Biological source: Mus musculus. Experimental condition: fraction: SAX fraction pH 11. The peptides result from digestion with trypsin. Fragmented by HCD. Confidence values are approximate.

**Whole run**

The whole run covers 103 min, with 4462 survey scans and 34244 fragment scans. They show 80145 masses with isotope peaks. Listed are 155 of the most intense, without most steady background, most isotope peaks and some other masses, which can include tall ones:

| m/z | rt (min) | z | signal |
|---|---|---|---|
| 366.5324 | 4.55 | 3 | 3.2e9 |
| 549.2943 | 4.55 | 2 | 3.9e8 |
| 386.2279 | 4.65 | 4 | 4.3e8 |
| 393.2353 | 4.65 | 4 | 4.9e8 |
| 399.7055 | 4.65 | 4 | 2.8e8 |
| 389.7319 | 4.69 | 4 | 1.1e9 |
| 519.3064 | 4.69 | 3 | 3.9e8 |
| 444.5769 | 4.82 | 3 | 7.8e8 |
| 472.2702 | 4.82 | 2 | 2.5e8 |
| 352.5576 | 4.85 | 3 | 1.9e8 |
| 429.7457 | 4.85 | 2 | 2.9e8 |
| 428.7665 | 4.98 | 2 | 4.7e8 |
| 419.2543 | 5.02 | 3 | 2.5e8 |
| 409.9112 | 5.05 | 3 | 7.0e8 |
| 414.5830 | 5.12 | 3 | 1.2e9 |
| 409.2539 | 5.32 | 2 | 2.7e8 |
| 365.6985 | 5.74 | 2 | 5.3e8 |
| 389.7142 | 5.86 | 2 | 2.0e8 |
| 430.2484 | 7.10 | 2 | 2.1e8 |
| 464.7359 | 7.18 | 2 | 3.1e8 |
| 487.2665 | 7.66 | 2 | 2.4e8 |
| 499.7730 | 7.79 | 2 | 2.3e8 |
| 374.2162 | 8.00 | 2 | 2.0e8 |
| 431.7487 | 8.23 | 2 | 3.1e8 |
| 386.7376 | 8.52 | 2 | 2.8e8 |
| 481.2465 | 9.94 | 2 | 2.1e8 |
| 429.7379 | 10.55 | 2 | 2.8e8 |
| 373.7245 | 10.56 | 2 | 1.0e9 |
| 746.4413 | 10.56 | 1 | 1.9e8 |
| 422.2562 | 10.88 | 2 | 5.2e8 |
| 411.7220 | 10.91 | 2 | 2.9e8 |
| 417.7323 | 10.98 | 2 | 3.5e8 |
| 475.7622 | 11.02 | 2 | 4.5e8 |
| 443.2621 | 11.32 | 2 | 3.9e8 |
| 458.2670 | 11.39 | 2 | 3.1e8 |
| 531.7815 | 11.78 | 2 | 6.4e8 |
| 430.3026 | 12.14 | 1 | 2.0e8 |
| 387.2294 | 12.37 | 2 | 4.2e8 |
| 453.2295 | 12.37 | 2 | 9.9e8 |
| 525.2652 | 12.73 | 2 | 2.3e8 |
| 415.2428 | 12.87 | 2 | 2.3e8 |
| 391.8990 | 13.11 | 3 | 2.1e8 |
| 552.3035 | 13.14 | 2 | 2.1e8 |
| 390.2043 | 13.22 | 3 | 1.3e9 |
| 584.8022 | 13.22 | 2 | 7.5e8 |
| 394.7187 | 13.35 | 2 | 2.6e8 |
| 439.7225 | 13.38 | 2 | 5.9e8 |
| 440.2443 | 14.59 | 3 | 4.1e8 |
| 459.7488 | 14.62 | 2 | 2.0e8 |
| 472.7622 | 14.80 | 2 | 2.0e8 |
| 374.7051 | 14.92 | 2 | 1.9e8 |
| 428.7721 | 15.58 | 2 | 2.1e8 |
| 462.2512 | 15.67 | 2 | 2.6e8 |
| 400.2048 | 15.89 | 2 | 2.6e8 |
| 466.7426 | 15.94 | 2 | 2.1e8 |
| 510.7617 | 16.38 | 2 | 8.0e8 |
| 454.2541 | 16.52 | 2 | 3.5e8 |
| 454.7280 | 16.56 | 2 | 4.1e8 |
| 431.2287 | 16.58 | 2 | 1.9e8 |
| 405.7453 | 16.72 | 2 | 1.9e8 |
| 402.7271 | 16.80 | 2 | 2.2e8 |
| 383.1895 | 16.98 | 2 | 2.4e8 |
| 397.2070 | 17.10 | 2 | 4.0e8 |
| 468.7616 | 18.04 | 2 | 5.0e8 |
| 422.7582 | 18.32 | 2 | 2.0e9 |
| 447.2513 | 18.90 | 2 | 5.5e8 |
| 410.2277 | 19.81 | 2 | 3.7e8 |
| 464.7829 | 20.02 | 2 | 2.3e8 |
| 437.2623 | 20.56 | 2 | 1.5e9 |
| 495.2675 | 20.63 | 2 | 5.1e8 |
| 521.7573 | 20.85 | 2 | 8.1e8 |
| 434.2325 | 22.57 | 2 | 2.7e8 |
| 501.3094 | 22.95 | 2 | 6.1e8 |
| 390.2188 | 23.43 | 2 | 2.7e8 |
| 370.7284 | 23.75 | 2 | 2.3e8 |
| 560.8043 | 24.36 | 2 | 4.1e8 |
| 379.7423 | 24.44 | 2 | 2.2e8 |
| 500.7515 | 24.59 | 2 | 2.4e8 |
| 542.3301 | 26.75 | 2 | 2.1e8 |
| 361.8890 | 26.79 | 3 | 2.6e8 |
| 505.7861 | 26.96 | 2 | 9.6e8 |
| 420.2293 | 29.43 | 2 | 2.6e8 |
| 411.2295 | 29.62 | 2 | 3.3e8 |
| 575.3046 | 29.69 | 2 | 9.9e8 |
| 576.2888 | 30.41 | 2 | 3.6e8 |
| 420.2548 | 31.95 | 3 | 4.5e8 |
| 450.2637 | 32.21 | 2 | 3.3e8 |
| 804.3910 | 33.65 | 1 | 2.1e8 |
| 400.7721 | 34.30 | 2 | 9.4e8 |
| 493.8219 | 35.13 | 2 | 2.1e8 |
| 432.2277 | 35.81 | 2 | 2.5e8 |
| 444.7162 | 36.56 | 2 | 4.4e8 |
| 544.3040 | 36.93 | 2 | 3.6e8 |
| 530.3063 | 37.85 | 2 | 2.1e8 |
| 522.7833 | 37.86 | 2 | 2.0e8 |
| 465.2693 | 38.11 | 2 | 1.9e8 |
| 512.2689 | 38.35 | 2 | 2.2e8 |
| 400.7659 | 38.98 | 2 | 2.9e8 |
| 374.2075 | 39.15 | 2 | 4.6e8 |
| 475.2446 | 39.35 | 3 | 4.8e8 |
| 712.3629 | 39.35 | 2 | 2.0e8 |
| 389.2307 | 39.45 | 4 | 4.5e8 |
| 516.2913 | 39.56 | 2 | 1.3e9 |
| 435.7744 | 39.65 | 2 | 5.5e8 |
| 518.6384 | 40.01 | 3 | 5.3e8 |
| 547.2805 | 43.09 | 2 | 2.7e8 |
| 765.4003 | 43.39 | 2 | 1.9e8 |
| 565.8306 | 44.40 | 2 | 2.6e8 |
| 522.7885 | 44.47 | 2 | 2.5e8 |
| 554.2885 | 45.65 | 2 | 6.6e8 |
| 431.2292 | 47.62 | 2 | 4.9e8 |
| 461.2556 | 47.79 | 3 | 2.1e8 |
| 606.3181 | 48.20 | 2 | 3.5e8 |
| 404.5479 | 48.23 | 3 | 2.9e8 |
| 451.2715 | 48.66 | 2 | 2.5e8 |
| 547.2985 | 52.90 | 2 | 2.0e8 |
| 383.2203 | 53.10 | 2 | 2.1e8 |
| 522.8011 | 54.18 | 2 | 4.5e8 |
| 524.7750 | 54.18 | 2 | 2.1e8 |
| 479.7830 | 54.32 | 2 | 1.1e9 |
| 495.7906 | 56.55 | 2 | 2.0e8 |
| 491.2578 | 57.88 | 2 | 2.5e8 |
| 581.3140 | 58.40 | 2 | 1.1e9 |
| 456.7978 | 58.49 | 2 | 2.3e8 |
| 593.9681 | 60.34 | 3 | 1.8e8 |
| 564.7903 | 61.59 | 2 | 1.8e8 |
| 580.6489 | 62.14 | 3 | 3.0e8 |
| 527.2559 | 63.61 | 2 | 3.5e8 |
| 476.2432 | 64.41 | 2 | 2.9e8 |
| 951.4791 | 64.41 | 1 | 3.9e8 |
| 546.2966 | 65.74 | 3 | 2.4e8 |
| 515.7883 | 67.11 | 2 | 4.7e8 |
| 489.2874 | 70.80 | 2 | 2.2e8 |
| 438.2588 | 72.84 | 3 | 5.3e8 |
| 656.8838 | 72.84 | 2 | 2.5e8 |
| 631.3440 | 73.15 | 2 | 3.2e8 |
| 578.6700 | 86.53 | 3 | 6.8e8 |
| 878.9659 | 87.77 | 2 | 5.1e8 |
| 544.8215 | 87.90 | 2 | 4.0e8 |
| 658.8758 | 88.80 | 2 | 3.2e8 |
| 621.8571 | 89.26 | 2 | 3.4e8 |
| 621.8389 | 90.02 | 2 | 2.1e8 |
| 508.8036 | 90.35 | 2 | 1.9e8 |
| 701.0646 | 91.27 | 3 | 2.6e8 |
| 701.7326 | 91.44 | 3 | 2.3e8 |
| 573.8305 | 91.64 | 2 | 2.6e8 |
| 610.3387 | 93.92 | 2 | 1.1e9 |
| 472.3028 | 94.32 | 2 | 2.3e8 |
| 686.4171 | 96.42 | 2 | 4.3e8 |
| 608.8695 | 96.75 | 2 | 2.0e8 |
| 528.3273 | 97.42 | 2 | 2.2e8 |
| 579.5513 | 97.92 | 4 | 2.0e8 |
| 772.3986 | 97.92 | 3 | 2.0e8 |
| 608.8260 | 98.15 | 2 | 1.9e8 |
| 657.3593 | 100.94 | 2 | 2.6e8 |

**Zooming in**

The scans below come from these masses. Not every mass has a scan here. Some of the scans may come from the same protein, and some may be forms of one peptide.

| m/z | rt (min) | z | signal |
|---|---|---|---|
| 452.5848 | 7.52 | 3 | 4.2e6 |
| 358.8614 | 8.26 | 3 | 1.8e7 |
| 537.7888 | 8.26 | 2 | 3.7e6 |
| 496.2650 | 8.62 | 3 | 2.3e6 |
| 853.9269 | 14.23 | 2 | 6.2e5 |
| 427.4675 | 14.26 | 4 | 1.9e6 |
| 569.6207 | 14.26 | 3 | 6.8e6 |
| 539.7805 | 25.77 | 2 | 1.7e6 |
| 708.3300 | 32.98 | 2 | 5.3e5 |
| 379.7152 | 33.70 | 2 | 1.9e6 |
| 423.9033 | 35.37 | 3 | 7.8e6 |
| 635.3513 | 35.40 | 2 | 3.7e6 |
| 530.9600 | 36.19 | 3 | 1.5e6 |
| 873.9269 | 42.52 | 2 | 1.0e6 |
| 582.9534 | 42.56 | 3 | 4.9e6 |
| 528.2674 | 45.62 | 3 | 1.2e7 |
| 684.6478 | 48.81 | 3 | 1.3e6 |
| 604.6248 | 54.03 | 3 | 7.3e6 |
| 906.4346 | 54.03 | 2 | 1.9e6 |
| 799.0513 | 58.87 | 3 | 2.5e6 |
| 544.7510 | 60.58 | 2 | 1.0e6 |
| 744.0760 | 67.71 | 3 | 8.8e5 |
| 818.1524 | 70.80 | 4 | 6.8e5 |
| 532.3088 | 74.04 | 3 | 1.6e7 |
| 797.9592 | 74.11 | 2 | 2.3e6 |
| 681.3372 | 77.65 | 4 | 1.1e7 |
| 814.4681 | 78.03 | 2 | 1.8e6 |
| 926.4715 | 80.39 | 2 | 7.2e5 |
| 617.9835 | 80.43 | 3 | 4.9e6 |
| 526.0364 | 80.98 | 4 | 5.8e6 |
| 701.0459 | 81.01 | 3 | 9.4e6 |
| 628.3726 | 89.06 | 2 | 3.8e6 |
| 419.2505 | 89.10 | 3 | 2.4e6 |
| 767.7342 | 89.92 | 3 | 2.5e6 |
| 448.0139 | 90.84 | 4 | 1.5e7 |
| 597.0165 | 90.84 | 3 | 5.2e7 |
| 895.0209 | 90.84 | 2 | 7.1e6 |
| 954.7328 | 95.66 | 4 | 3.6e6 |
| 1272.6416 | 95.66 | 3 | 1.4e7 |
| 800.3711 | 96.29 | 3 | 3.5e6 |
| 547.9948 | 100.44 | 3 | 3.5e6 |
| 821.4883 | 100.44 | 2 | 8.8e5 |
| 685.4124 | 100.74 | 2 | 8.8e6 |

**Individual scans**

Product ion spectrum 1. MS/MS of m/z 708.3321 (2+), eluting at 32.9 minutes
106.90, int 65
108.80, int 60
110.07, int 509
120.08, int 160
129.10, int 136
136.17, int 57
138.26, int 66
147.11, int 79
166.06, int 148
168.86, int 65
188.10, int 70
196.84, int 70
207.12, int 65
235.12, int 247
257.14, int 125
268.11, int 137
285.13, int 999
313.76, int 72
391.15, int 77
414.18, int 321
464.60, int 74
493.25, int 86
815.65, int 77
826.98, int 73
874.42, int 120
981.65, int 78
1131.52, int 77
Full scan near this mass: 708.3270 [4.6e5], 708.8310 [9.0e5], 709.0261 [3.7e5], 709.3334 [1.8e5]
Candidates, best first:
1. FHEQPHFMNTK, probability 99%
Protein: Phospholipid-transporting ATPase IC (Atp8b1, Q148W0)
Peak assignments: 110.07 Imm-H, 120.08 Imm-F, 129.10 y1-H2O, 147.11 y1, 207.12 internal PH-CO, 235.12 internal PH, 257.14 a2, 285.13 b2, 414.18 b3, 493.25 y4, 874.42 y7, 1131.52 y9

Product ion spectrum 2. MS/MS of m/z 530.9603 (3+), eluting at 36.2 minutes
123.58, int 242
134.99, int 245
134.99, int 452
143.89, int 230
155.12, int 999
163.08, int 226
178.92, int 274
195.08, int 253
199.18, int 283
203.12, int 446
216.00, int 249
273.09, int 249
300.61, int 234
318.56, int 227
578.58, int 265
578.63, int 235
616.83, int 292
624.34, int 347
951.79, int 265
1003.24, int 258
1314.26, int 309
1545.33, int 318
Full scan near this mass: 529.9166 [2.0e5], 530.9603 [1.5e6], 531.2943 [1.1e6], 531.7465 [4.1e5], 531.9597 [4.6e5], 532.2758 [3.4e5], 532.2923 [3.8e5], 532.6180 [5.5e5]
Candidates, best first: not identified

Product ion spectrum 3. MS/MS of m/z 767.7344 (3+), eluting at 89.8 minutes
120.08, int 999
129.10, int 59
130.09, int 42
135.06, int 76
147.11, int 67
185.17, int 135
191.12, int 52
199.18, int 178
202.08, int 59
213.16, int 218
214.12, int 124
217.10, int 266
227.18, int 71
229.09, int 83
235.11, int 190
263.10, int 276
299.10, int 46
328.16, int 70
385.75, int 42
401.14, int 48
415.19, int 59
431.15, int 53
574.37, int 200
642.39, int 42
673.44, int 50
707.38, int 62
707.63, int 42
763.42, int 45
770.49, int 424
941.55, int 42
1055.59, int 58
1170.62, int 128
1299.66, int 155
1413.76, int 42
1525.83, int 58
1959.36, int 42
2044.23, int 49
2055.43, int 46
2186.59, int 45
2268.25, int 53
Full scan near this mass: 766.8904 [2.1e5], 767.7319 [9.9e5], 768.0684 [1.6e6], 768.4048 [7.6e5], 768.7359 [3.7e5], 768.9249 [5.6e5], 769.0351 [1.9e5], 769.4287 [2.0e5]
Candidates, best first:
1. FDSNNVVLIEDNGNPVGTRIK, probability 99%
Protein: Large ribosomal subunit protein uL14m (Mrpl14, Q9D1I6)
Peak assignments: 120.08 Imm-F, 129.10 y1-H2O, 130.09 y1-NH3, 147.11 y1, 185.17 internal VL-CO, 199.18 internal LI-CO, 202.08 internal SN, 213.16 internal VL, 214.12 internal NV, 227.18 internal LI, 229.09 internal NN, 235.11 a2, 263.10 b2, 328.16 internal NNV, 385.75 y7++, 415.19 internal SNNV, 431.15 internal DSNN, 574.37 y5, 673.44 y6, 763.42 y14++, 770.49 y7, 941.55 y9, 1055.59 y10, 1170.62 y11, 1299.66 y12, 1525.83 y14

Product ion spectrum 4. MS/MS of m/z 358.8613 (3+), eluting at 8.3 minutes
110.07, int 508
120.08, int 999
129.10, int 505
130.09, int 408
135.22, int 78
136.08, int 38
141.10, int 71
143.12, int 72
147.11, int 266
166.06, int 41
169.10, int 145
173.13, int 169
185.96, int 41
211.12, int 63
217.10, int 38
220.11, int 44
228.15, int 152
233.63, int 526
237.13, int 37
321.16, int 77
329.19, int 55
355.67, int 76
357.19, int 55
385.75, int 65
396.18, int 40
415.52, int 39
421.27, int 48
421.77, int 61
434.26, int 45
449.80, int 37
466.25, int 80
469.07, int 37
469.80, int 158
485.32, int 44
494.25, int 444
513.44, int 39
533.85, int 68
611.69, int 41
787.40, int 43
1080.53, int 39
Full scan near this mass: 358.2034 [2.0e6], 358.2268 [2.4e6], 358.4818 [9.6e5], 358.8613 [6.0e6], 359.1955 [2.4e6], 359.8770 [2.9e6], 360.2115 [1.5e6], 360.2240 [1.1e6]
Candidates, best first:
1. AREHFSTVK, probability 99%
Protein: Translin (Tsn, Q62348)
Peak assignments: 110.07 Imm-H, 120.08 Imm-F, 129.10 y1-H2O, 130.09 y1-NH3, 147.11 y1, 211.12 b2-NH3, 228.15 b2, 321.16 b5++, 329.19 a3, 355.67 b6-H2O++, 357.19 b3, 434.26 y4, 466.25 a4, 494.25 b4

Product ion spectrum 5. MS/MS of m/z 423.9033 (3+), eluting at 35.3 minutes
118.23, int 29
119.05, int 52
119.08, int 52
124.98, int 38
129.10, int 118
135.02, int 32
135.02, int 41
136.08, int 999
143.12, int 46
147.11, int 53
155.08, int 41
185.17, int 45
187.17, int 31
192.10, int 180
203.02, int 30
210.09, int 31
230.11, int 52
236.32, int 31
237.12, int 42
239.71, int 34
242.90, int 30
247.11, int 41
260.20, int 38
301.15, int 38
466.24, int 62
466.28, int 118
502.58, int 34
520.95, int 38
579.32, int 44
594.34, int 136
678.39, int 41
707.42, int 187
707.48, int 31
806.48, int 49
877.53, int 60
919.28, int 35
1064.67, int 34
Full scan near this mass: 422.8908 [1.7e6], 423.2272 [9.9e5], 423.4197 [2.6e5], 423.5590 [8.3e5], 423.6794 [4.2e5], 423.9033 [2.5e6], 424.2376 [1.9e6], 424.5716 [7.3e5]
Candidates, best first:
1. YTQAVIQYRK, probability 99%
Protein: Peptidyl-prolyl cis-trans isomerase FKBP5 (Fkbp5, Q64378)
Peak assignments: 129.10 y1-H2O, 136.08 Imm-Y, 147.11 y1, 230.11 internal TQ, 237.12 a2, 247.11 b2-H2O, 301.15 internal TQA, 466.28 y3, 594.34 y4, 707.42 y5, 806.48 y6, 877.53 y7

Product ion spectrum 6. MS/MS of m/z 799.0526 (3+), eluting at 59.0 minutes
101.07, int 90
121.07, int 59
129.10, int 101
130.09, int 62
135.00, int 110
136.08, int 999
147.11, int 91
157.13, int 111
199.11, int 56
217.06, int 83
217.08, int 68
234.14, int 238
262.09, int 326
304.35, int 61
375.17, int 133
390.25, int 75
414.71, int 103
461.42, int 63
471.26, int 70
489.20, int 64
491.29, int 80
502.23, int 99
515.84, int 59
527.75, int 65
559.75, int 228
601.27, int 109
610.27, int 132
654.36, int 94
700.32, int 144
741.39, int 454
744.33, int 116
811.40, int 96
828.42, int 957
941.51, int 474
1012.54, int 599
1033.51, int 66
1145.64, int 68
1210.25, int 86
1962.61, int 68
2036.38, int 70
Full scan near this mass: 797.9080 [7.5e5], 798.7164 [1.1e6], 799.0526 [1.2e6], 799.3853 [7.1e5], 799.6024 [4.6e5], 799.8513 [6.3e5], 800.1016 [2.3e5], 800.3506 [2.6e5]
Candidates, best first:
1. M(ox)NISRQEQDTYALSSYTRSK as its M+1 isotope, probability 99%
Protein: Acetyl-CoA acetyltransferase, mitochondrial (Acat1, Q8QZT1)
Peak assignments: 101.07 Imm-Q, 129.10 y1-H2O, 130.09 y1-NH3, 136.08 Imm-Y, 147.11 y1, 217.08 internal DT, 234.14 y2, 262.09 b2, 375.17 b3, 390.25 y3, 414.71 y7++, 471.26 y8++, 491.29 y4, 502.23 b8++, 559.75 b9++, 610.27 b10++, 654.36 y5, 741.39 y6, 811.40 y7-NH3, 828.42 y7, 941.51 y8, 1012.54 y9

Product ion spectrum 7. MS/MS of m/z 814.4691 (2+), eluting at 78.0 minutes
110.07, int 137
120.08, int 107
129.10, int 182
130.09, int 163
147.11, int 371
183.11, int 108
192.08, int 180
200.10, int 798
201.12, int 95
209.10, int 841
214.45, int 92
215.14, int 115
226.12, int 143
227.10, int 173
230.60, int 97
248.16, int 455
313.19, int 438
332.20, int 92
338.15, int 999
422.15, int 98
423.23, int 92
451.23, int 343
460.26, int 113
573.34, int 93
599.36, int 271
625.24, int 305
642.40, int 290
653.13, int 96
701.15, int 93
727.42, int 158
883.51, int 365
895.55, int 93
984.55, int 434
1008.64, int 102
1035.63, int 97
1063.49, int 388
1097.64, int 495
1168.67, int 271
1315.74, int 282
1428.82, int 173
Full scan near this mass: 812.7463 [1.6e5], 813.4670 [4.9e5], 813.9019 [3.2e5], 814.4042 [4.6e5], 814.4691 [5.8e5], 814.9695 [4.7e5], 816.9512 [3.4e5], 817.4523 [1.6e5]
Candidates, best first:
1. AQLFALTGVQPARQK, probability 99%
Protein: Ubiquitin carboxyl-terminal hydrolase 14 (Usp14, Q9JMA1)
Peak assignments: 120.08 Imm-F, 129.10 y1-H2O, 130.09 y1-NH3, 147.11 y1, 200.10 b2, 215.14 internal LT, 226.12 internal QP, 313.19 b3, 332.20 internal LFA, 460.26 b4, 599.36 y5, 727.42 y6, 883.51 y8, 984.55 y9, 1097.64 y10, 1168.67 y11, 1315.74 y12, 1428.82 y13
Likely interfering peptide: AHEILPELVC(cam)C(cam)SAK, charge 2, m/z 813.90; its peaks: 209.10 b2, 338.15 b3, 451.23 b4, 625.24 y5, 1063.49 y9

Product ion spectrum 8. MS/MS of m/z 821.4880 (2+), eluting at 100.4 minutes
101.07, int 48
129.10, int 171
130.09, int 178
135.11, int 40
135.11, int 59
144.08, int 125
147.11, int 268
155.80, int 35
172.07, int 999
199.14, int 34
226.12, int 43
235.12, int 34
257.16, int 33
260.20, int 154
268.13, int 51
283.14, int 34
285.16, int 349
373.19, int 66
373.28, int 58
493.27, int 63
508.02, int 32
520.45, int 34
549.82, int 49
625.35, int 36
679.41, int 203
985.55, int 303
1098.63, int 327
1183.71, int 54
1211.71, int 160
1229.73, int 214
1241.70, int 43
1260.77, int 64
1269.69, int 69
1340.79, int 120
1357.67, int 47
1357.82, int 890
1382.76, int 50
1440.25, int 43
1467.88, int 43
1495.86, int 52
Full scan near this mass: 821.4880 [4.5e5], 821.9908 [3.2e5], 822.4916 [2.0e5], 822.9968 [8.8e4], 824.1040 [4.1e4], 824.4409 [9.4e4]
Candidates, best first:
1. NGIPFQLRTIELLK, probability 90%
Protein: Glutathione S-transferase theta-3 (Gstt3, Q99L20)
Peak assignments: 101.07 Imm-Q, 129.10 y1-H2O, 130.09 y1-NH3, 144.08 a2, 147.11 y1, 172.07 b2, 257.16 a3, 260.20 y2, 268.13 b3-NH3, 285.16 b3, 373.19 internal PFQ, 373.28 y3, 679.41 y11++, 1241.70 a11, 1260.77 y10, 1269.69 b11, 1340.79 y11-NH3, 1357.82 y11, 1467.88 a13, 1495.86 b13

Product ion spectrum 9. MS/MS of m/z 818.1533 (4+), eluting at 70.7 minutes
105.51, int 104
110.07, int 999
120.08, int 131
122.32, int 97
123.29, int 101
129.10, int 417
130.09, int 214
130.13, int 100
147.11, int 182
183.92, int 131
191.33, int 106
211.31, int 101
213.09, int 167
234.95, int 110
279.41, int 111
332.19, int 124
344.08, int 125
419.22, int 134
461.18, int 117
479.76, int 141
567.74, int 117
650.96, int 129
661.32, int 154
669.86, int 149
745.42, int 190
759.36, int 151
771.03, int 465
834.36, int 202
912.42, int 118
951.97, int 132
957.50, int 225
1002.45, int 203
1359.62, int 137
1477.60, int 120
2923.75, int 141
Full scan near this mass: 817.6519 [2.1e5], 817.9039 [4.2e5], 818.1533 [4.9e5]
Candidates, best first:
1. SREESSGTPAHQLNLRGC(cam)EVTPDVNISGQK as its M+3 isotope, probability 90%
Protein: Fermitin family homolog 2 (Fermt2, Q8CIB5)
Peak assignments: 110.07 Imm-H, 129.10 y1-H2O, 130.09 y1-NH3, 147.11 y1, 213.09 internal PD, 332.19 y3, 419.22 y4, 745.42 y7, 834.36 b8, 912.42 b25+++, 957.50 y9, 1002.45 b10, 1359.62 b25-NH3++

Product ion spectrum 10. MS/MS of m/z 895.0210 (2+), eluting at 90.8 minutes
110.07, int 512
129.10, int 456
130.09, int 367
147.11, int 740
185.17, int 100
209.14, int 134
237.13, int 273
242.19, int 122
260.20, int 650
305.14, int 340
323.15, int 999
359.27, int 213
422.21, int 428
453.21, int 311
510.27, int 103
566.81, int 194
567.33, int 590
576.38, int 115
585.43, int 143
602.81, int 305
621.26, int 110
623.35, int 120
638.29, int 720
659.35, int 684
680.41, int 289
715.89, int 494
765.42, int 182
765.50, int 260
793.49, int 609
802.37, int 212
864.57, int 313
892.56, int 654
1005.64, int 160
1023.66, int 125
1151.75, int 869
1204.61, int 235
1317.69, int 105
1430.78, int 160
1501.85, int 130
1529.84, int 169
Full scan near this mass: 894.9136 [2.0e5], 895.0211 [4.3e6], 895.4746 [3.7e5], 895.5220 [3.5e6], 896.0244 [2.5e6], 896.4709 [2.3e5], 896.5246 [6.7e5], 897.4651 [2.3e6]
Candidates, best first:
1. NAHVTDPRVVDLLVIK, probability 99%
Protein: NADH dehydrogenase [ubiquinone] 1 alpha subcomplex subunit 6 (Ndufa6, Q9CQZ5)
Peak assignments: 110.07 Imm-H, 129.10 y1-H2O, 130.09 y1-NH3, 147.11 y1, 209.14 internal HV-CO, 237.13 internal HV, 242.19 y2-H2O, 260.20 y2, 305.14 b3-H2O, 323.15 b3, 359.27 y3, 422.21 b4, 453.21 internal HVTD, 567.33 internal PRVVD, 576.38 y10++, 585.43 y5, 602.81 b11++, 621.26 b6-NH3, 638.29 b6, 659.35 b12++, 680.41 internal PRVVDL, 715.89 b13++, 765.42 b14++, 1151.75 y10, 1204.61 b11, 1317.69 b12, 1430.78 b13, 1501.85 a14, 1529.84 b14

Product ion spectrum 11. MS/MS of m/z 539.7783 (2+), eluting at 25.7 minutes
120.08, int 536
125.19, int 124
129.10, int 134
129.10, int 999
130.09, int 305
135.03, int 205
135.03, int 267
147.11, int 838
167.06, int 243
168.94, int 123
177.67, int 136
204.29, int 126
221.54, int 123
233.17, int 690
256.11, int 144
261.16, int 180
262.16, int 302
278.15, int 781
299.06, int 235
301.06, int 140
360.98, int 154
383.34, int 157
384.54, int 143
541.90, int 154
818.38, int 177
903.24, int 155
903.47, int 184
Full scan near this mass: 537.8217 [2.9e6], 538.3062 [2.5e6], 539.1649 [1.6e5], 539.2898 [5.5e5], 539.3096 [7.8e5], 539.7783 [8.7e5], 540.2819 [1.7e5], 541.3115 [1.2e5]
Candidates, best first: unknown

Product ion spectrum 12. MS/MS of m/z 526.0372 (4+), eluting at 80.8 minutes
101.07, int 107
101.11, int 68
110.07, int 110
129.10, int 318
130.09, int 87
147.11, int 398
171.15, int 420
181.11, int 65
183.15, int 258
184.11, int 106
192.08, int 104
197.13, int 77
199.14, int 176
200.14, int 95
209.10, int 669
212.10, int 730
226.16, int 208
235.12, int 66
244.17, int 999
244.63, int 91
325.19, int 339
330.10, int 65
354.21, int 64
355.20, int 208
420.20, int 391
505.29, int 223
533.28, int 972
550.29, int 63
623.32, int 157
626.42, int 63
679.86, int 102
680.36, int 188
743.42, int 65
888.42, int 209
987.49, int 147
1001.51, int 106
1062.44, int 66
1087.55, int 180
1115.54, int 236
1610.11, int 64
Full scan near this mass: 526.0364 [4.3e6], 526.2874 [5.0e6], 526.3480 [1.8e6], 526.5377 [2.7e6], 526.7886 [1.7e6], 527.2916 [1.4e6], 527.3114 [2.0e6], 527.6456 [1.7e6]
Candidates, best first:
1. AHPNLPILIREC(cam)SEVQPK, probability 90%
Protein: NADH dehydrogenase [ubiquinone] 1 alpha subcomplex subunit 2 (Ndufa2, Q9CQ75)
Peak assignments: 101.07 Imm-Q, 101.11 Imm-K, 110.07 Imm-H, 129.10 y1-H2O, 130.09 y1-NH3, 147.11 y1, 181.11 a2, 184.11 internal PN-CO, 209.10 b2, 212.10 internal PN, 226.16 y2-H2O, 235.12 internal HP, 244.17 y2, 325.19 internal PNL, 354.21 y3-H2O, 355.20 y3-NH3, 420.20 b4, 505.29 a5, 533.28 b5, 623.32 y10++, 679.86 y11++, 743.42 b7

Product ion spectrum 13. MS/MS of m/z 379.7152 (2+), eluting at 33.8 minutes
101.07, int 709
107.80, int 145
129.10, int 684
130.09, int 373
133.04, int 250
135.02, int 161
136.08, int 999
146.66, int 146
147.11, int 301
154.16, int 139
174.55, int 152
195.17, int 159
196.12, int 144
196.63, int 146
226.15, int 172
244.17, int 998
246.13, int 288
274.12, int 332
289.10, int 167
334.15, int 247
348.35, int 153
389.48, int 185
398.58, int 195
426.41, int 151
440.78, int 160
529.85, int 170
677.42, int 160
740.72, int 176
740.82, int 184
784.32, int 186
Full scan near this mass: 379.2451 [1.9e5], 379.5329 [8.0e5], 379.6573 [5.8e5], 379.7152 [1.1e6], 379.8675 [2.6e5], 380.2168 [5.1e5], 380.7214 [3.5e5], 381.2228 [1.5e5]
Candidates, best first:
1. KPSMAPK, probability 85%
Protein: NADH dehydrogenase [ubiquinone] 1 alpha subcomplex assembly factor 4 (Ndufaf4, Q9D1H6)
Peak assignments: 129.10 y1-H2O, 130.09 y1-NH3, 147.11 y1, 226.15 b2, 244.17 y2

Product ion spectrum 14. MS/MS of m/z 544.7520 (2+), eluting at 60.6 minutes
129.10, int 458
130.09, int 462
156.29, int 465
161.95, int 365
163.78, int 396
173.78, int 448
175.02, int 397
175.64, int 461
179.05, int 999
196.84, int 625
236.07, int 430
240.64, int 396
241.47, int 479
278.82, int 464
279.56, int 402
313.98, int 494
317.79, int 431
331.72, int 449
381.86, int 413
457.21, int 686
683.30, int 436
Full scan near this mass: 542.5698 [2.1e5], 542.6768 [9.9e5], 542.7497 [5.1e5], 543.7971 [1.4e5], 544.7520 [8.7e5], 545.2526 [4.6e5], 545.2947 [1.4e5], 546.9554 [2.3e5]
Candidates, best first:
1. NRADPWLGC(cam), probability 75%
Protein: Small ribosomal subunit protein bS21m (Mrps21, P58059), if the peptide is right
Peak assignments: 179.05 y1, 236.07 y2, 457.21 b4

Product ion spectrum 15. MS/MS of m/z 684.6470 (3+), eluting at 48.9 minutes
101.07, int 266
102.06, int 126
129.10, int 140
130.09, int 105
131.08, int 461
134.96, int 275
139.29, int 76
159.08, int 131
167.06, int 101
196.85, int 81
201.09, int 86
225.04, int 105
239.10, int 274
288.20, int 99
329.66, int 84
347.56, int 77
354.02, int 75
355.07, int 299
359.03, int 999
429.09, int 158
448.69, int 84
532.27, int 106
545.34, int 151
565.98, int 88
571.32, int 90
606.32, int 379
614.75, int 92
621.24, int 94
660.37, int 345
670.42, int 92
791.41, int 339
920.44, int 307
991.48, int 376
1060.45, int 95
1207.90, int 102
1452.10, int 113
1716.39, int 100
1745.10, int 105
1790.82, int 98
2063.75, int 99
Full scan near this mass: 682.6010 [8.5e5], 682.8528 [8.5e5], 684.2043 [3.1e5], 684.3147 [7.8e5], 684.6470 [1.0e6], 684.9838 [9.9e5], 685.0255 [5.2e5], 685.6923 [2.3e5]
Candidates, best first:
1. SAQERC(cam)QAEAEMDEIRK as its M+1 isotope, probability 90%
Protein: FK506-binding protein 15 (Fkbp15, Q6P9Q6)
Peak assignments: 101.07 Imm-Q, 102.06 Imm-E, 129.10 y1-H2O, 130.09 y1-NH3, 131.08 a2, 159.08 b2, 545.34 y4, 660.37 y5, 791.41 y6, 920.44 y7, 991.48 y8, 1060.45 b9

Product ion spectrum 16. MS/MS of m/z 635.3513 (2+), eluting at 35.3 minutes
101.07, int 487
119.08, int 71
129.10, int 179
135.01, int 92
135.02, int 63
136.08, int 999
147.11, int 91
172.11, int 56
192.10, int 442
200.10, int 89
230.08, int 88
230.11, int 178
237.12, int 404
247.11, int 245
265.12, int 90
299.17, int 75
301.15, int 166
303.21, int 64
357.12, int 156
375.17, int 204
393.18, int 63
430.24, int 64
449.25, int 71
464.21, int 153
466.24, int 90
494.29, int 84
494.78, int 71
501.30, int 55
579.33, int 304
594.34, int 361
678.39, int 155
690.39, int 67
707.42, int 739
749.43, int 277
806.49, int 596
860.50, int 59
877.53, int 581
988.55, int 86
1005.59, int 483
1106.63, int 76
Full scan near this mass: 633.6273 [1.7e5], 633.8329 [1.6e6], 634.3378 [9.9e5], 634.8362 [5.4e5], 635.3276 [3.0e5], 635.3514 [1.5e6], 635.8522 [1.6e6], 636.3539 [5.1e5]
Same neutral mass as scan 5, in a different charge state and at about the same time. Shared peaks include scan 5's y1, y4, y5, y6 and y7.
Candidates, best first:
1. YTQAVIQYRK, probability 99%
Protein: Peptidyl-prolyl cis-trans isomerase FKBP5 (Fkbp5, Q64378)
Peak assignments: 101.07 Imm-Q, 129.10 y1-H2O, 136.08 Imm-Y, 147.11 y1, 172.11 internal QA-CO, 200.10 internal QA, 230.11 internal TQ, 237.12 a2, 247.11 b2-H2O, 265.12 b2, 299.17 internal QAV, 301.15 internal TQA, 303.21 y2, 375.17 b3-H2O, 393.18 b3, 449.25 y3-NH3, 464.21 b4, 494.78 y8-NH3++, 594.34 y4, 690.39 y5-NH3, 707.42 y5, 806.49 y6, 860.50 y7-NH3, 877.53 y7, 988.55 y8-NH3, 1005.59 y8, 1106.63 y9

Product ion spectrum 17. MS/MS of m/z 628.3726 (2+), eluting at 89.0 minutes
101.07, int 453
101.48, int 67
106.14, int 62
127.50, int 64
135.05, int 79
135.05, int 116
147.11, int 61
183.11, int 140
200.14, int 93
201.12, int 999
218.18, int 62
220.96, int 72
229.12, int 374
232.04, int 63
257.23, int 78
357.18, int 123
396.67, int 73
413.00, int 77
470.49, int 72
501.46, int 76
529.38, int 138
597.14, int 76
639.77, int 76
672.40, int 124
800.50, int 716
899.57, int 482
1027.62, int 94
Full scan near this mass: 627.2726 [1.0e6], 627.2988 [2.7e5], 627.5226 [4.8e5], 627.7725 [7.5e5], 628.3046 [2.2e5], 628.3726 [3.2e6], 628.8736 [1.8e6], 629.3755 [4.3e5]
Candidates, best first:
1. DIQVGDVIRLK, probability 99%
Protein: Phospholipid-transporting ATPase IC (Atp8b1, Q148W0)
Peak assignments: 101.07 Imm-Q, 147.11 y1, 201.12 a2, 229.12 b2, 357.18 b3, 529.38 y4, 800.50 y7, 899.57 y8, 1027.62 y9

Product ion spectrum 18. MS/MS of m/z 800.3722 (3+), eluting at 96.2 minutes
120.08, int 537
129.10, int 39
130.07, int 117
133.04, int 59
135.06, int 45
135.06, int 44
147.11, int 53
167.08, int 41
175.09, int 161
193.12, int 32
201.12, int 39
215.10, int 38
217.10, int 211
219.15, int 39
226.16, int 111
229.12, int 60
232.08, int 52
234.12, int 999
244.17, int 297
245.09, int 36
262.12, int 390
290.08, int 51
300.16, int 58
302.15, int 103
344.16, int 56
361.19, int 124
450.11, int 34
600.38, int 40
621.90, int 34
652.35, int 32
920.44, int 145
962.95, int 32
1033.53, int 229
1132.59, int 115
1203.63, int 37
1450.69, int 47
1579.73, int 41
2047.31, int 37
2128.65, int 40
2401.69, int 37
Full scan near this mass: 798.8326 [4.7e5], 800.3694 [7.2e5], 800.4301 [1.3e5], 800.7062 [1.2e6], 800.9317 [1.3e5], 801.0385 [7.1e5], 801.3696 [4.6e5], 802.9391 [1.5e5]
Candidates, best first:
1. NFVDLAC(cam)EC(cam)SAVIC(cam)C(cam)RVTPK, probability 99%
Protein: Phospholipid-transporting ATPase IC (Atp8b1, Q148W0)
Peak assignments: 120.08 Imm-F, 129.10 y1-H2O, 133.04 Imm-C(cam), 147.11 y1, 201.12 internal VT, 215.10 internal VD, 226.16 y2-H2O, 229.12 internal DL, 232.08 internal AC(cam), 234.12 a2, 244.17 y2, 245.09 b2-NH3, 262.12 b2, 290.08 internal C(cam)E, 300.16 internal DLA, 344.16 b3-NH3, 361.19 b3, 450.11 internal C(cam)EC(cam), 600.38 y5, 920.44 y7, 1033.53 y8, 1132.59 y9, 1203.63 y10, 1450.69 y12, 1579.73 y13

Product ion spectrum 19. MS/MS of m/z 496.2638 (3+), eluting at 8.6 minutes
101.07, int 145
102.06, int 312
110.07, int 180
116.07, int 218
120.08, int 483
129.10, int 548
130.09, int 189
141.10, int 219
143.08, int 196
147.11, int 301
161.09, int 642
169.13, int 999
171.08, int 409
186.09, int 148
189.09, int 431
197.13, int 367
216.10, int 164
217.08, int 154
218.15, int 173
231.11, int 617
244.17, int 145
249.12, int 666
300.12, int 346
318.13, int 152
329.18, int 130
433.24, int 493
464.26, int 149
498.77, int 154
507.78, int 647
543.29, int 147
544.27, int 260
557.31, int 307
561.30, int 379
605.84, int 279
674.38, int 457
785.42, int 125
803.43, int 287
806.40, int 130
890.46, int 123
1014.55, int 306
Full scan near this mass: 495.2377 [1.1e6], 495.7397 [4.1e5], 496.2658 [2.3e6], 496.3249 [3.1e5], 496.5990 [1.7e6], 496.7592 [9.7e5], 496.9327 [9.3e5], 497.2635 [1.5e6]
Candidates, best first:
1. EFPVSSGSQHRKK, probability 90%
Protein: Protein SON (Son, Q9QX47)
Peak assignments: 101.07 Imm-Q, 102.06 a1, 110.07 Imm-H, 120.08 Imm-F, 129.10 y1-H2O, 130.09 y1-NH3, 147.11 y1, 249.12 a2, 464.26 y8++, 498.77 y9-H2O++, 507.78 y9++, 557.31 y10++, 605.84 y11++, 1014.55 y9

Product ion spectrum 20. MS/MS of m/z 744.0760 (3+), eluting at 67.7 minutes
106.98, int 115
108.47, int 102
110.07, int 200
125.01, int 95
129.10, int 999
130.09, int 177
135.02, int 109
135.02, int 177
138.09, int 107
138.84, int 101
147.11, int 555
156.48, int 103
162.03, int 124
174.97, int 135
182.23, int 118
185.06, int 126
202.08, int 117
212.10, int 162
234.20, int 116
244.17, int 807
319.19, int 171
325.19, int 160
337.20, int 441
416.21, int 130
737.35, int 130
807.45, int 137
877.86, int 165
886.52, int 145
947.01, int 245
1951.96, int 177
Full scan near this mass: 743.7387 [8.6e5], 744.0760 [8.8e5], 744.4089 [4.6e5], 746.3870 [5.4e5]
Candidates, best first:
1. KAHPNLPILIREC(cam)SEVQPK as its M+1 isotope, probability 60%
Protein: NADH dehydrogenase [ubiquinone] 1 alpha subcomplex subunit 2 (Ndufa2, Q9CQ75), if the peptide is right
Peak assignments: 110.07 Imm-H, 129.10 y1-H2O, 130.09 y1-NH3, 147.11 y1, 212.10 internal PN, 244.17 y2, 319.19 b3-H2O, 325.19 internal PNL, 337.20 b3, 947.01 y16++

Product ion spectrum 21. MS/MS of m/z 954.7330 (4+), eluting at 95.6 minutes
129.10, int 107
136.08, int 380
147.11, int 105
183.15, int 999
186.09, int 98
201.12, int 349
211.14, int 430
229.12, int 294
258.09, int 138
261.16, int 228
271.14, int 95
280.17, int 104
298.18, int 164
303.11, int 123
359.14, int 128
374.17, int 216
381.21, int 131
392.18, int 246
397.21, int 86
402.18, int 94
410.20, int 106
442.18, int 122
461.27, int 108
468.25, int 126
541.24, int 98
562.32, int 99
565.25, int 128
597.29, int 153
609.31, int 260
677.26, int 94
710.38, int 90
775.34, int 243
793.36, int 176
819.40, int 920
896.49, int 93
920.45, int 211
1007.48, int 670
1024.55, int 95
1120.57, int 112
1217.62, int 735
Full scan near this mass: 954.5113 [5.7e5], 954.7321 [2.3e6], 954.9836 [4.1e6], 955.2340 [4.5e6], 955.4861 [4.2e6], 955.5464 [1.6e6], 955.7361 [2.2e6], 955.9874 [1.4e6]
Candidates, best first:
1. EVYMGNVIQGGEGQAPTRQATLGAGLPISTPC(cam)TTVNK, probability 90%
Protein: Acetyl-CoA acetyltransferase, mitochondrial (Acat1, Q8QZT1)
Peak assignments: 129.10 y1-H2O, 136.08 Imm-Y, 147.11 y1, 183.15 internal LP-CO, 186.09 internal QG, 201.12 a2, 211.14 internal LP, 229.12 b2, 258.09 internal PC(cam), 261.16 y2, 271.14 internal GNV, 280.17 internal PIS-H2O, 298.18 internal PIS, 303.11 internal MGN, 359.14 internal TPC(cam), 374.17 b3-H2O, 392.18 b3, 402.18 internal MGNV, 410.20 y7++, 461.27 y4, 562.32 y5, 609.31 y11++, 677.26 b6-NH3, 775.34 b7-H2O, 793.36 b7, 819.40 y7, 920.45 y8, 1007.48 y9, 1120.57 y10, 1217.62 y11

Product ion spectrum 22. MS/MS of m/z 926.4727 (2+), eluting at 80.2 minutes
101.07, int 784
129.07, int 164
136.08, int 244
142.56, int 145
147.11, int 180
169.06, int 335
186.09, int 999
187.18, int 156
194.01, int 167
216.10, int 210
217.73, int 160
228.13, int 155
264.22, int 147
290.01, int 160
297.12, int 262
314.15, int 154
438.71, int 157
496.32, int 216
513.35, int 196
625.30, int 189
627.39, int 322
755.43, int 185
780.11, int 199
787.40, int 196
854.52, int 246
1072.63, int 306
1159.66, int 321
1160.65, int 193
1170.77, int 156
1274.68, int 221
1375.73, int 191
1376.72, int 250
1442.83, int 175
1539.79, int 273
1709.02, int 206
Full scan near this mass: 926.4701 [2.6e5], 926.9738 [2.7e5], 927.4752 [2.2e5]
Candidates, best first:
1. GQQYTDSFAQVNPLRK, probability 99%
Protein: Glutathione S-transferase theta-3 (Gstt3, Q99L20)
Peak assignments: 101.07 Imm-Q, 136.08 Imm-Y, 147.11 y1, 169.06 b2-NH3, 186.09 b2, 297.12 b3-NH3, 314.15 b3, 496.32 y4-NH3, 513.35 y4, 627.39 y5, 854.52 y7, 1072.63 y9, 1159.66 y10, 1274.68 y11, 1375.73 y12

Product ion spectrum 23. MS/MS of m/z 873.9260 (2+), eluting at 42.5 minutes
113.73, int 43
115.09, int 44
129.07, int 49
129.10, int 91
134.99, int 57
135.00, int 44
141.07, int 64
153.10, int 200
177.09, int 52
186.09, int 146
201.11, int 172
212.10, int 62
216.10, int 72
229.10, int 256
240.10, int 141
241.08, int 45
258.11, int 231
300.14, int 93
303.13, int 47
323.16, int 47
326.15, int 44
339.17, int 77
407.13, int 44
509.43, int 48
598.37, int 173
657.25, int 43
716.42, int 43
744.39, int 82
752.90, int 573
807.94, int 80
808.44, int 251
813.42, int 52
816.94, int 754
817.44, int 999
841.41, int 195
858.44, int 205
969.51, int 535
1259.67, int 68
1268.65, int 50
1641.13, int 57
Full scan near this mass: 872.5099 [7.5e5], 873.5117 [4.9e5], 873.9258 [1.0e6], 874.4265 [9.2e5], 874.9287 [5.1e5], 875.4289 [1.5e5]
Candidates, best first:
1. GGAADARELKPMASGASSA, probability 90%
Protein: Choline transporter-like protein (Slc44a1, A2AMH5)
Peak assignments: 177.09 y2, 186.09 b3, 813.42 a9, 841.41 b9, 969.51 b10, 1268.65 b13

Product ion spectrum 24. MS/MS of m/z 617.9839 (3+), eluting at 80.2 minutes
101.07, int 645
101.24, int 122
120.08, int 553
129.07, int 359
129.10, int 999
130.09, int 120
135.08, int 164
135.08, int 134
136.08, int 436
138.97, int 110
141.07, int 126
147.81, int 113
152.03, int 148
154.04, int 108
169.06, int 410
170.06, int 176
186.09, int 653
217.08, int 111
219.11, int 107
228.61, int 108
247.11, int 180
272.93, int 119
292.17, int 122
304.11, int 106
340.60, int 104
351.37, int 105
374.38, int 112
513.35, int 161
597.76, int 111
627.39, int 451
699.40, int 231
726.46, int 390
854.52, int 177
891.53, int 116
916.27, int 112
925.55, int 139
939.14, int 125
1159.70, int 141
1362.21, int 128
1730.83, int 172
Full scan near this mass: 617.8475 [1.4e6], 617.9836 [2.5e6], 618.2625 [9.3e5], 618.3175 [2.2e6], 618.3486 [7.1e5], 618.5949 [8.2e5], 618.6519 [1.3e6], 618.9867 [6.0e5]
The same neutral mass as scan 22, in a different charge state and at about the same time. Recurring here: that scan's b2, y4, y5 and y7.
Candidates, best first:
1. GQQYTDSFAQVNPLRK, probability 90%
Protein: Glutathione S-transferase theta-3 (Gstt3, Q99L20)
Peak assignments: 101.07 Imm-Q, 120.08 Imm-F, 129.10 y1-H2O, 130.09 y1-NH3, 136.08 Imm-Y, 169.06 b2-NH3, 186.09 b2, 304.11 internal TDS, 513.35 y4, 627.39 y5, 726.46 y6, 854.52 y7, 925.55 y8

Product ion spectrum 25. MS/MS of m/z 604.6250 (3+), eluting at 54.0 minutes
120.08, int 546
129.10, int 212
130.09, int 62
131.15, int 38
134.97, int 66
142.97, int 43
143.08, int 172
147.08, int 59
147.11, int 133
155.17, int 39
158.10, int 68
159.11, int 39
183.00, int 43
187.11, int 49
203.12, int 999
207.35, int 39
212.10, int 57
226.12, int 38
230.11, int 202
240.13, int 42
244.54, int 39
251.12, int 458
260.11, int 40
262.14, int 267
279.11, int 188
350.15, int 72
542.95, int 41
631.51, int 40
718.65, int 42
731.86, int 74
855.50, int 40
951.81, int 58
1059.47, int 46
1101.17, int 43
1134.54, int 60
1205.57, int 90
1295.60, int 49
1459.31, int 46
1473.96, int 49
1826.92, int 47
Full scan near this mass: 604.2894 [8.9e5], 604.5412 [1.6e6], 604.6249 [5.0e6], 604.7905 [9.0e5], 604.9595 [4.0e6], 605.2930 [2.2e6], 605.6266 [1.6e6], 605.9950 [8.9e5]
Candidates, best first:
1. FMAASVASSNRDEALDK, probability 90%
Protein: Phospholipid-transporting ATPase IC (Atp8b1, Q148W0)
Peak assignments: 120.08 Imm-F, 129.10 y1-H2O, 130.09 y1-NH3, 143.08 internal AA, 147.11 y1, 159.11 internal SV-CO, 187.11 internal SV, 212.10 internal AAS-H2O, 230.11 internal AAS, 251.12 a2, 262.14 y2, 279.11 b2, 350.15 b3, 731.86 y14++, 1134.54 y10, 1205.57 y11

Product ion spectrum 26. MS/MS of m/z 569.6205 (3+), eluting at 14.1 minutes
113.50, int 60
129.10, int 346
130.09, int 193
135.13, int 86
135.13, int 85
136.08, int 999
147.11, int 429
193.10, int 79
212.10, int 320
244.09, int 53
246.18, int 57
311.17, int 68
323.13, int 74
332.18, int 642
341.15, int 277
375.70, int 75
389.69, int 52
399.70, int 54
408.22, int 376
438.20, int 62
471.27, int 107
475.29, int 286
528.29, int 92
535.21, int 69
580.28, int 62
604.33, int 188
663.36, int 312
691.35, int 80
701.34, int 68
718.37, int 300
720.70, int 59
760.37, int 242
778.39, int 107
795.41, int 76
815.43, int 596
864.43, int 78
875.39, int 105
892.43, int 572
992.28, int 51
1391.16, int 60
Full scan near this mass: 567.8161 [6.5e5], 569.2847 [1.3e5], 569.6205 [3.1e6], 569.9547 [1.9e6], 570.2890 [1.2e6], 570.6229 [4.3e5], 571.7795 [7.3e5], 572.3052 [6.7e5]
Candidates, best first:
1. RKGEGYSNPNEGATVK, probability 99%
Protein: Peptidyl-prolyl cis-trans isomerase FKBP5 (Fkbp5, Q64378)
Peak assignments: 129.10 y1-H2O, 130.09 y1-NH3, 136.08 Imm-Y, 147.11 y1, 212.10 internal NP, 244.09 internal NE, 246.18 y2, 323.13 internal PNE-H2O, 341.15 internal PNE, 389.69 b7++, 399.70 y8-NH3++, 408.22 y8++, 438.20 b8-NH3++, 471.27 b4, 475.29 y5, 528.29 b5, 604.33 y6, 663.36 a6, 691.35 b6, 701.34 y7-NH3, 718.37 y7, 760.37 b7-H2O, 778.39 b7, 815.43 y8, 864.43 a8, 875.39 b8-NH3, 892.43 b8

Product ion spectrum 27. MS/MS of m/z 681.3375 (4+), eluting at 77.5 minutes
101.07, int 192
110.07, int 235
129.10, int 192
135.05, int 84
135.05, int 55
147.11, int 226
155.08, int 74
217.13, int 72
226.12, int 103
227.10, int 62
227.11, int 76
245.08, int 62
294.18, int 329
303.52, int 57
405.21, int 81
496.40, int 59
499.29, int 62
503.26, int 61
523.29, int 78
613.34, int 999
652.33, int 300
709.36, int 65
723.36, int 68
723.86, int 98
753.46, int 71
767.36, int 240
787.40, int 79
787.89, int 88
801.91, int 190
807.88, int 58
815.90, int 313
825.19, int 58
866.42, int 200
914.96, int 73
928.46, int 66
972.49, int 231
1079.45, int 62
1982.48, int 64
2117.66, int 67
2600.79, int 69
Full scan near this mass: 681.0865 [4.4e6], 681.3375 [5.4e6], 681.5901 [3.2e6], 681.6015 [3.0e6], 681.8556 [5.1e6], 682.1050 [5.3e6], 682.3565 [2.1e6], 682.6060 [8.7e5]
Candidates, best first: not identified

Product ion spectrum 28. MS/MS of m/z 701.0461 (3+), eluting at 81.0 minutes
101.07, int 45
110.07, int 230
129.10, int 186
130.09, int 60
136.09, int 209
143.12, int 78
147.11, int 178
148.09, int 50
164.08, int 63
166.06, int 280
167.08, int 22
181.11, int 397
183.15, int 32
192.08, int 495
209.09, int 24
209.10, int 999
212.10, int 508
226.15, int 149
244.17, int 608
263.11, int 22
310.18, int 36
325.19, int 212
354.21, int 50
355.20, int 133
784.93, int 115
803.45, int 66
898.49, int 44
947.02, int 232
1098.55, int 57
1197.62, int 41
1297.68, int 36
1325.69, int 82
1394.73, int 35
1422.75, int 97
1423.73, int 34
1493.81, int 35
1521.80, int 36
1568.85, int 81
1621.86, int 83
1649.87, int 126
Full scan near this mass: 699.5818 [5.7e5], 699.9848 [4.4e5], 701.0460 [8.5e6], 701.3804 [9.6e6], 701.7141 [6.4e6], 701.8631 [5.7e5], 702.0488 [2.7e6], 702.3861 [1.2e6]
Same neutral mass as scan 12, in a different charge state and at about the same time. Recurring here: that scan's b2, y1 and y2.
Candidates, best first:
1. AHPNLPILIREC(cam)SEVQPK, probability 90%
Protein: NADH dehydrogenase [ubiquinone] 1 alpha subcomplex subunit 2 (Ndufa2, Q9CQ75)
Peak assignments: 101.07 Imm-Q, 110.07 Imm-H, 129.10 y1-H2O, 130.09 y1-NH3, 147.11 y1, 181.11 a2, 209.10 b2, 212.10 internal PN, 226.15 y2-H2O, 244.17 y2, 325.19 internal PNL, 354.21 y3-H2O, 355.20 y3-NH3, 784.93 y13++, 898.49 y15++, 947.02 y16++, 1568.85 y13

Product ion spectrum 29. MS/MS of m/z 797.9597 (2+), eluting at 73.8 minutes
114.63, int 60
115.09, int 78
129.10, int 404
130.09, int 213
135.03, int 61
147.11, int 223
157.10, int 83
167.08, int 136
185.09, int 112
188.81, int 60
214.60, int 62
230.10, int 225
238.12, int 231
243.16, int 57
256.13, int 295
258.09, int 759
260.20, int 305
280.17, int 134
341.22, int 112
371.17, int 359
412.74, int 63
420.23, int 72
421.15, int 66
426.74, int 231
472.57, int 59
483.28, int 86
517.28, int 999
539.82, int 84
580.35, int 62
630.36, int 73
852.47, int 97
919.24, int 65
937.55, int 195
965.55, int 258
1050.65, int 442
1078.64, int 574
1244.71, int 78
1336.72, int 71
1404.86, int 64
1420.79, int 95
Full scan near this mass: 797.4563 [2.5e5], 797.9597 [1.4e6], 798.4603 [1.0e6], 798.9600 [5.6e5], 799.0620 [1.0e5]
Candidates, best first:
1. PSAIQQRAILPC(cam)IK, probability 90%
Protein: Eukaryotic initiation factor 4A-I (Eif4a1, P60843) (or a close relative)
Peak assignments: 129.10 y1-H2O, 130.09 y1-NH3, 147.11 y1, 157.10 a2, 167.08 b2-H2O, 185.09 b2, 230.10 internal PC(cam)-CO, 238.12 b3-H2O, 256.13 b3, 258.09 internal PC(cam), 260.20 y2, 371.17 internal LPC(cam), 420.23 y3, 426.74 b8++, 483.28 b9++, 517.28 y4, 539.82 b10++, 630.36 y5, 852.47 b8, 937.55 a9, 965.55 b9, 1050.65 a10, 1078.64 b10

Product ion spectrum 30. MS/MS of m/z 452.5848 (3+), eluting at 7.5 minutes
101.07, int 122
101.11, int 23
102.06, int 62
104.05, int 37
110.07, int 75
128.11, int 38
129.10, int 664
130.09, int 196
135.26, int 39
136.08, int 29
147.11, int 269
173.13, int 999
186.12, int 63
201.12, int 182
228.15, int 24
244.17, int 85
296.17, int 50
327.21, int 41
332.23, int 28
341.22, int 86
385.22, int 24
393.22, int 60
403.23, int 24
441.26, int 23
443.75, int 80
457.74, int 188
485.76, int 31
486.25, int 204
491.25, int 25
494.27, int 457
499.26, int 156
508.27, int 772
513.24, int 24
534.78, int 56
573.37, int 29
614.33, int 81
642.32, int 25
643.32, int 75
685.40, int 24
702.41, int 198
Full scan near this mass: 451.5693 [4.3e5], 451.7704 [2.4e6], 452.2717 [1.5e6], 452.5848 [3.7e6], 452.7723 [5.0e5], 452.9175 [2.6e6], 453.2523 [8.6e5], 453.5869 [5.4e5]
Candidates, best first:
1. RAVNSTRETPPK, probability 99%
Protein: Heterochromatin protein 1-binding protein 3 (Hp1bp3, Q3TEA8)
Peak assignments: 101.11 Imm-K, 102.06 Imm-E, 129.10 y1-H2O, 130.09 y1-NH3, 147.11 y1, 228.15 b2, 244.17 y2, 327.21 b3, 341.22 y3, 393.22 b7++, 441.26 b4, 457.74 b8++, 499.26 b9-H2O++, 508.27 b9++

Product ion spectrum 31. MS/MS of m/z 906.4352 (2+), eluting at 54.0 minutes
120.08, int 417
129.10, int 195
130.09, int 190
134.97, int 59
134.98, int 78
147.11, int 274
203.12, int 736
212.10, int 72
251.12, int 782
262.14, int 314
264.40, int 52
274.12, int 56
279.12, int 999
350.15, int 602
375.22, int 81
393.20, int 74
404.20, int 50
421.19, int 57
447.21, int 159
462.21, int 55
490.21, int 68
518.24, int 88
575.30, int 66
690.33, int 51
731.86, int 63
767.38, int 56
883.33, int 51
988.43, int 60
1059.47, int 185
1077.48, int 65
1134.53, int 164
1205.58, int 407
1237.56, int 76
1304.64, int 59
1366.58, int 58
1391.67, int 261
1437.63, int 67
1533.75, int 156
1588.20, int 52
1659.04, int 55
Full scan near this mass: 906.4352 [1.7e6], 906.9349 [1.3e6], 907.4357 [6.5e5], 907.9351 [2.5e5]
Same neutral mass as scan 25, at another charge and at about the same time. Shared peaks include scan 25's b2, b3, y1, y2, y10, y11 and y14++.
Candidates, best first:
1. FMAASVASSNRDEALDK, probability 99%
Protein: Phospholipid-transporting ATPase IC (Atp8b1, Q148W0)
Peak assignments: 120.08 Imm-F, 129.10 y1-H2O, 130.09 y1-NH3, 147.11 y1, 251.12 a2, 262.14 y2, 274.12 internal MAA, 279.12 b2, 350.15 b3, 375.22 y3, 393.20 a4, 421.19 b4, 490.21 b5-H2O, 575.30 y5, 690.33 y6, 731.86 y14++, 767.38 y15++, 1134.53 y10, 1205.58 y11, 1237.56 b12, 1304.64 y12, 1366.58 b13, 1391.67 y13, 1437.63 b14, 1533.75 y15

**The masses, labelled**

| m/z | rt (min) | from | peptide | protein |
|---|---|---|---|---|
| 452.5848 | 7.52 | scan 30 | RAVNSTRETPPK | Hp1bp3 |
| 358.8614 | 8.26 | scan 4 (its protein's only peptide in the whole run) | AREHFSTVK | Tsn (rests on one peptide) |
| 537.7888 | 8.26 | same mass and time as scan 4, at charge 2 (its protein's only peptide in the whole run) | AREHFSTVK | Tsn (rests on one peptide) |
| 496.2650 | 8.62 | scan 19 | EFPVSSGSQHRKK | Son |
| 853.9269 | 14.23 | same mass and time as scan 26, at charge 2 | RKGEGYSNPNEGATVK | Fkbp5 |
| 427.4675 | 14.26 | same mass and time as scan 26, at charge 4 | RKGEGYSNPNEGATVK | Fkbp5 |
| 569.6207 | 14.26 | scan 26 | RKGEGYSNPNEGATVK | Fkbp5 |
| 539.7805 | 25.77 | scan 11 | unknown | - |
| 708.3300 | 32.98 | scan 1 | FHEQPHFMNTK | Atp8b1 |
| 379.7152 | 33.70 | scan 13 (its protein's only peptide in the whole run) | KPSMAPK | Ndufaf4 (rests on one peptide) |
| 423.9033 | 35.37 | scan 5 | YTQAVIQYRK | Fkbp5 |
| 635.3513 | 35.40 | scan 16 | YTQAVIQYRK | Fkbp5 |
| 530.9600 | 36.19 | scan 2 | unknown | - |
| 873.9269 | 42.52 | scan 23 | GGAADARELKPMASGASSA | Slc44a1 |
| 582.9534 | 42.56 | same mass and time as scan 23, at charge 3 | GGAADARELKPMASGASSA | Slc44a1 |
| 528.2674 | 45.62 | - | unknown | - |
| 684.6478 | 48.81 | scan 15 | SAQERC(cam)QAEAEMDEIRK as its M+1 isotope | Fkbp15 |
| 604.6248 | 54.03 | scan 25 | FMAASVASSNRDEALDK | Atp8b1 |
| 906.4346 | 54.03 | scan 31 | FMAASVASSNRDEALDK | Atp8b1 |
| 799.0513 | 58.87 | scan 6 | M(ox)NISRQEQDTYALSSYTRSK as its M+1 isotope | Acat1 |
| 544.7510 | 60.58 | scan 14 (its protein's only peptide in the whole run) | NRADPWLGC(cam) (uncertain) | Mrps21, if the peptide is right (rests on one peptide) |
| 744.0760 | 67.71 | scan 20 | KAHPNLPILIREC(cam)SEVQPK as its M+1 isotope (uncertain) | Ndufa2, if the peptide is right |
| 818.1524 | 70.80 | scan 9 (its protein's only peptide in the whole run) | SREESSGTPAHQLNLRGC(cam)EVTPDVNISGQK as its M+3 isotope | Fermt2 (rests on one peptide) |
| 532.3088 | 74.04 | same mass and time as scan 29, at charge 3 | PSAIQQRAILPC(cam)IK | Eif4a1 (or a close relative) |
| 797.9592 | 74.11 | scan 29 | PSAIQQRAILPC(cam)IK | Eif4a1 (or a close relative) |
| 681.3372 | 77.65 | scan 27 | unknown | - |
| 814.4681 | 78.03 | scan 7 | AQLFALTGVQPARQK | Usp14 |
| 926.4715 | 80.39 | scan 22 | GQQYTDSFAQVNPLRK | Gstt3 |
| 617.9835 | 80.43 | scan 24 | GQQYTDSFAQVNPLRK | Gstt3 |
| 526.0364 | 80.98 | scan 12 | AHPNLPILIREC(cam)SEVQPK | Ndufa2 |
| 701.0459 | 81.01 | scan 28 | AHPNLPILIREC(cam)SEVQPK | Ndufa2 |
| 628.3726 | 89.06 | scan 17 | DIQVGDVIRLK | Atp8b1 |
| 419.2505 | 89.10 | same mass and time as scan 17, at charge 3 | DIQVGDVIRLK | Atp8b1 |
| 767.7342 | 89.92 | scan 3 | FDSNNVVLIEDNGNPVGTRIK | Mrpl14 |
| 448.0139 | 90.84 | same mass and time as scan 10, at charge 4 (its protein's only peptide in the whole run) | NAHVTDPRVVDLLVIK | Ndufa6 (rests on one peptide) |
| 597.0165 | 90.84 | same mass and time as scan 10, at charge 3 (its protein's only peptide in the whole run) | NAHVTDPRVVDLLVIK | Ndufa6 (rests on one peptide) |
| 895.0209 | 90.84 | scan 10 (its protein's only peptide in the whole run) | NAHVTDPRVVDLLVIK | Ndufa6 (rests on one peptide) |
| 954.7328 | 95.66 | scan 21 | EVYMGNVIQGGEGQAPTRQATLGAGLPISTPC(cam)TTVNK | Acat1 |
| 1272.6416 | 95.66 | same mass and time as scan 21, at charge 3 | EVYMGNVIQGGEGQAPTRQATLGAGLPISTPC(cam)TTVNK | Acat1 |
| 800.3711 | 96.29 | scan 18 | NFVDLAC(cam)EC(cam)SAVIC(cam)C(cam)RVTPK | Atp8b1 |
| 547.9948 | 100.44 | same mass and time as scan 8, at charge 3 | NGIPFQLRTIELLK | Gstt3 |
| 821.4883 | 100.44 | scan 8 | NGIPFQLRTIELLK | Gstt3 |
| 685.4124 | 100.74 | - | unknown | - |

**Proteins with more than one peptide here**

- Scans 1, 17, 18, 25 and 31: 4 peptides of Phospholipid-transporting ATPase IC (Atp8b1, Q148W0). These scans cover residues 73-83, 193-203, 673-689 and 852-871 of its 1251 residues.
- Scans 5, 16 and 26: 2 peptides of Peptidyl-prolyl cis-trans isomerase FKBP5 (Fkbp5, Q64378). These scans cover residues 154-169 and 284-293 of its 456 residues.
- Scans 6 and 21: 2 peptides of Acetyl-CoA acetyltransferase, mitochondrial (Acat1, Q8QZT1). These scans cover residues 85-121 and 201-220 of its 424 residues.
- Scans 8, 22 and 24: 2 peptides of Glutathione S-transferase theta-3 (Gstt3, Q99L20). These scans cover residues 24-53 of its 241 residues.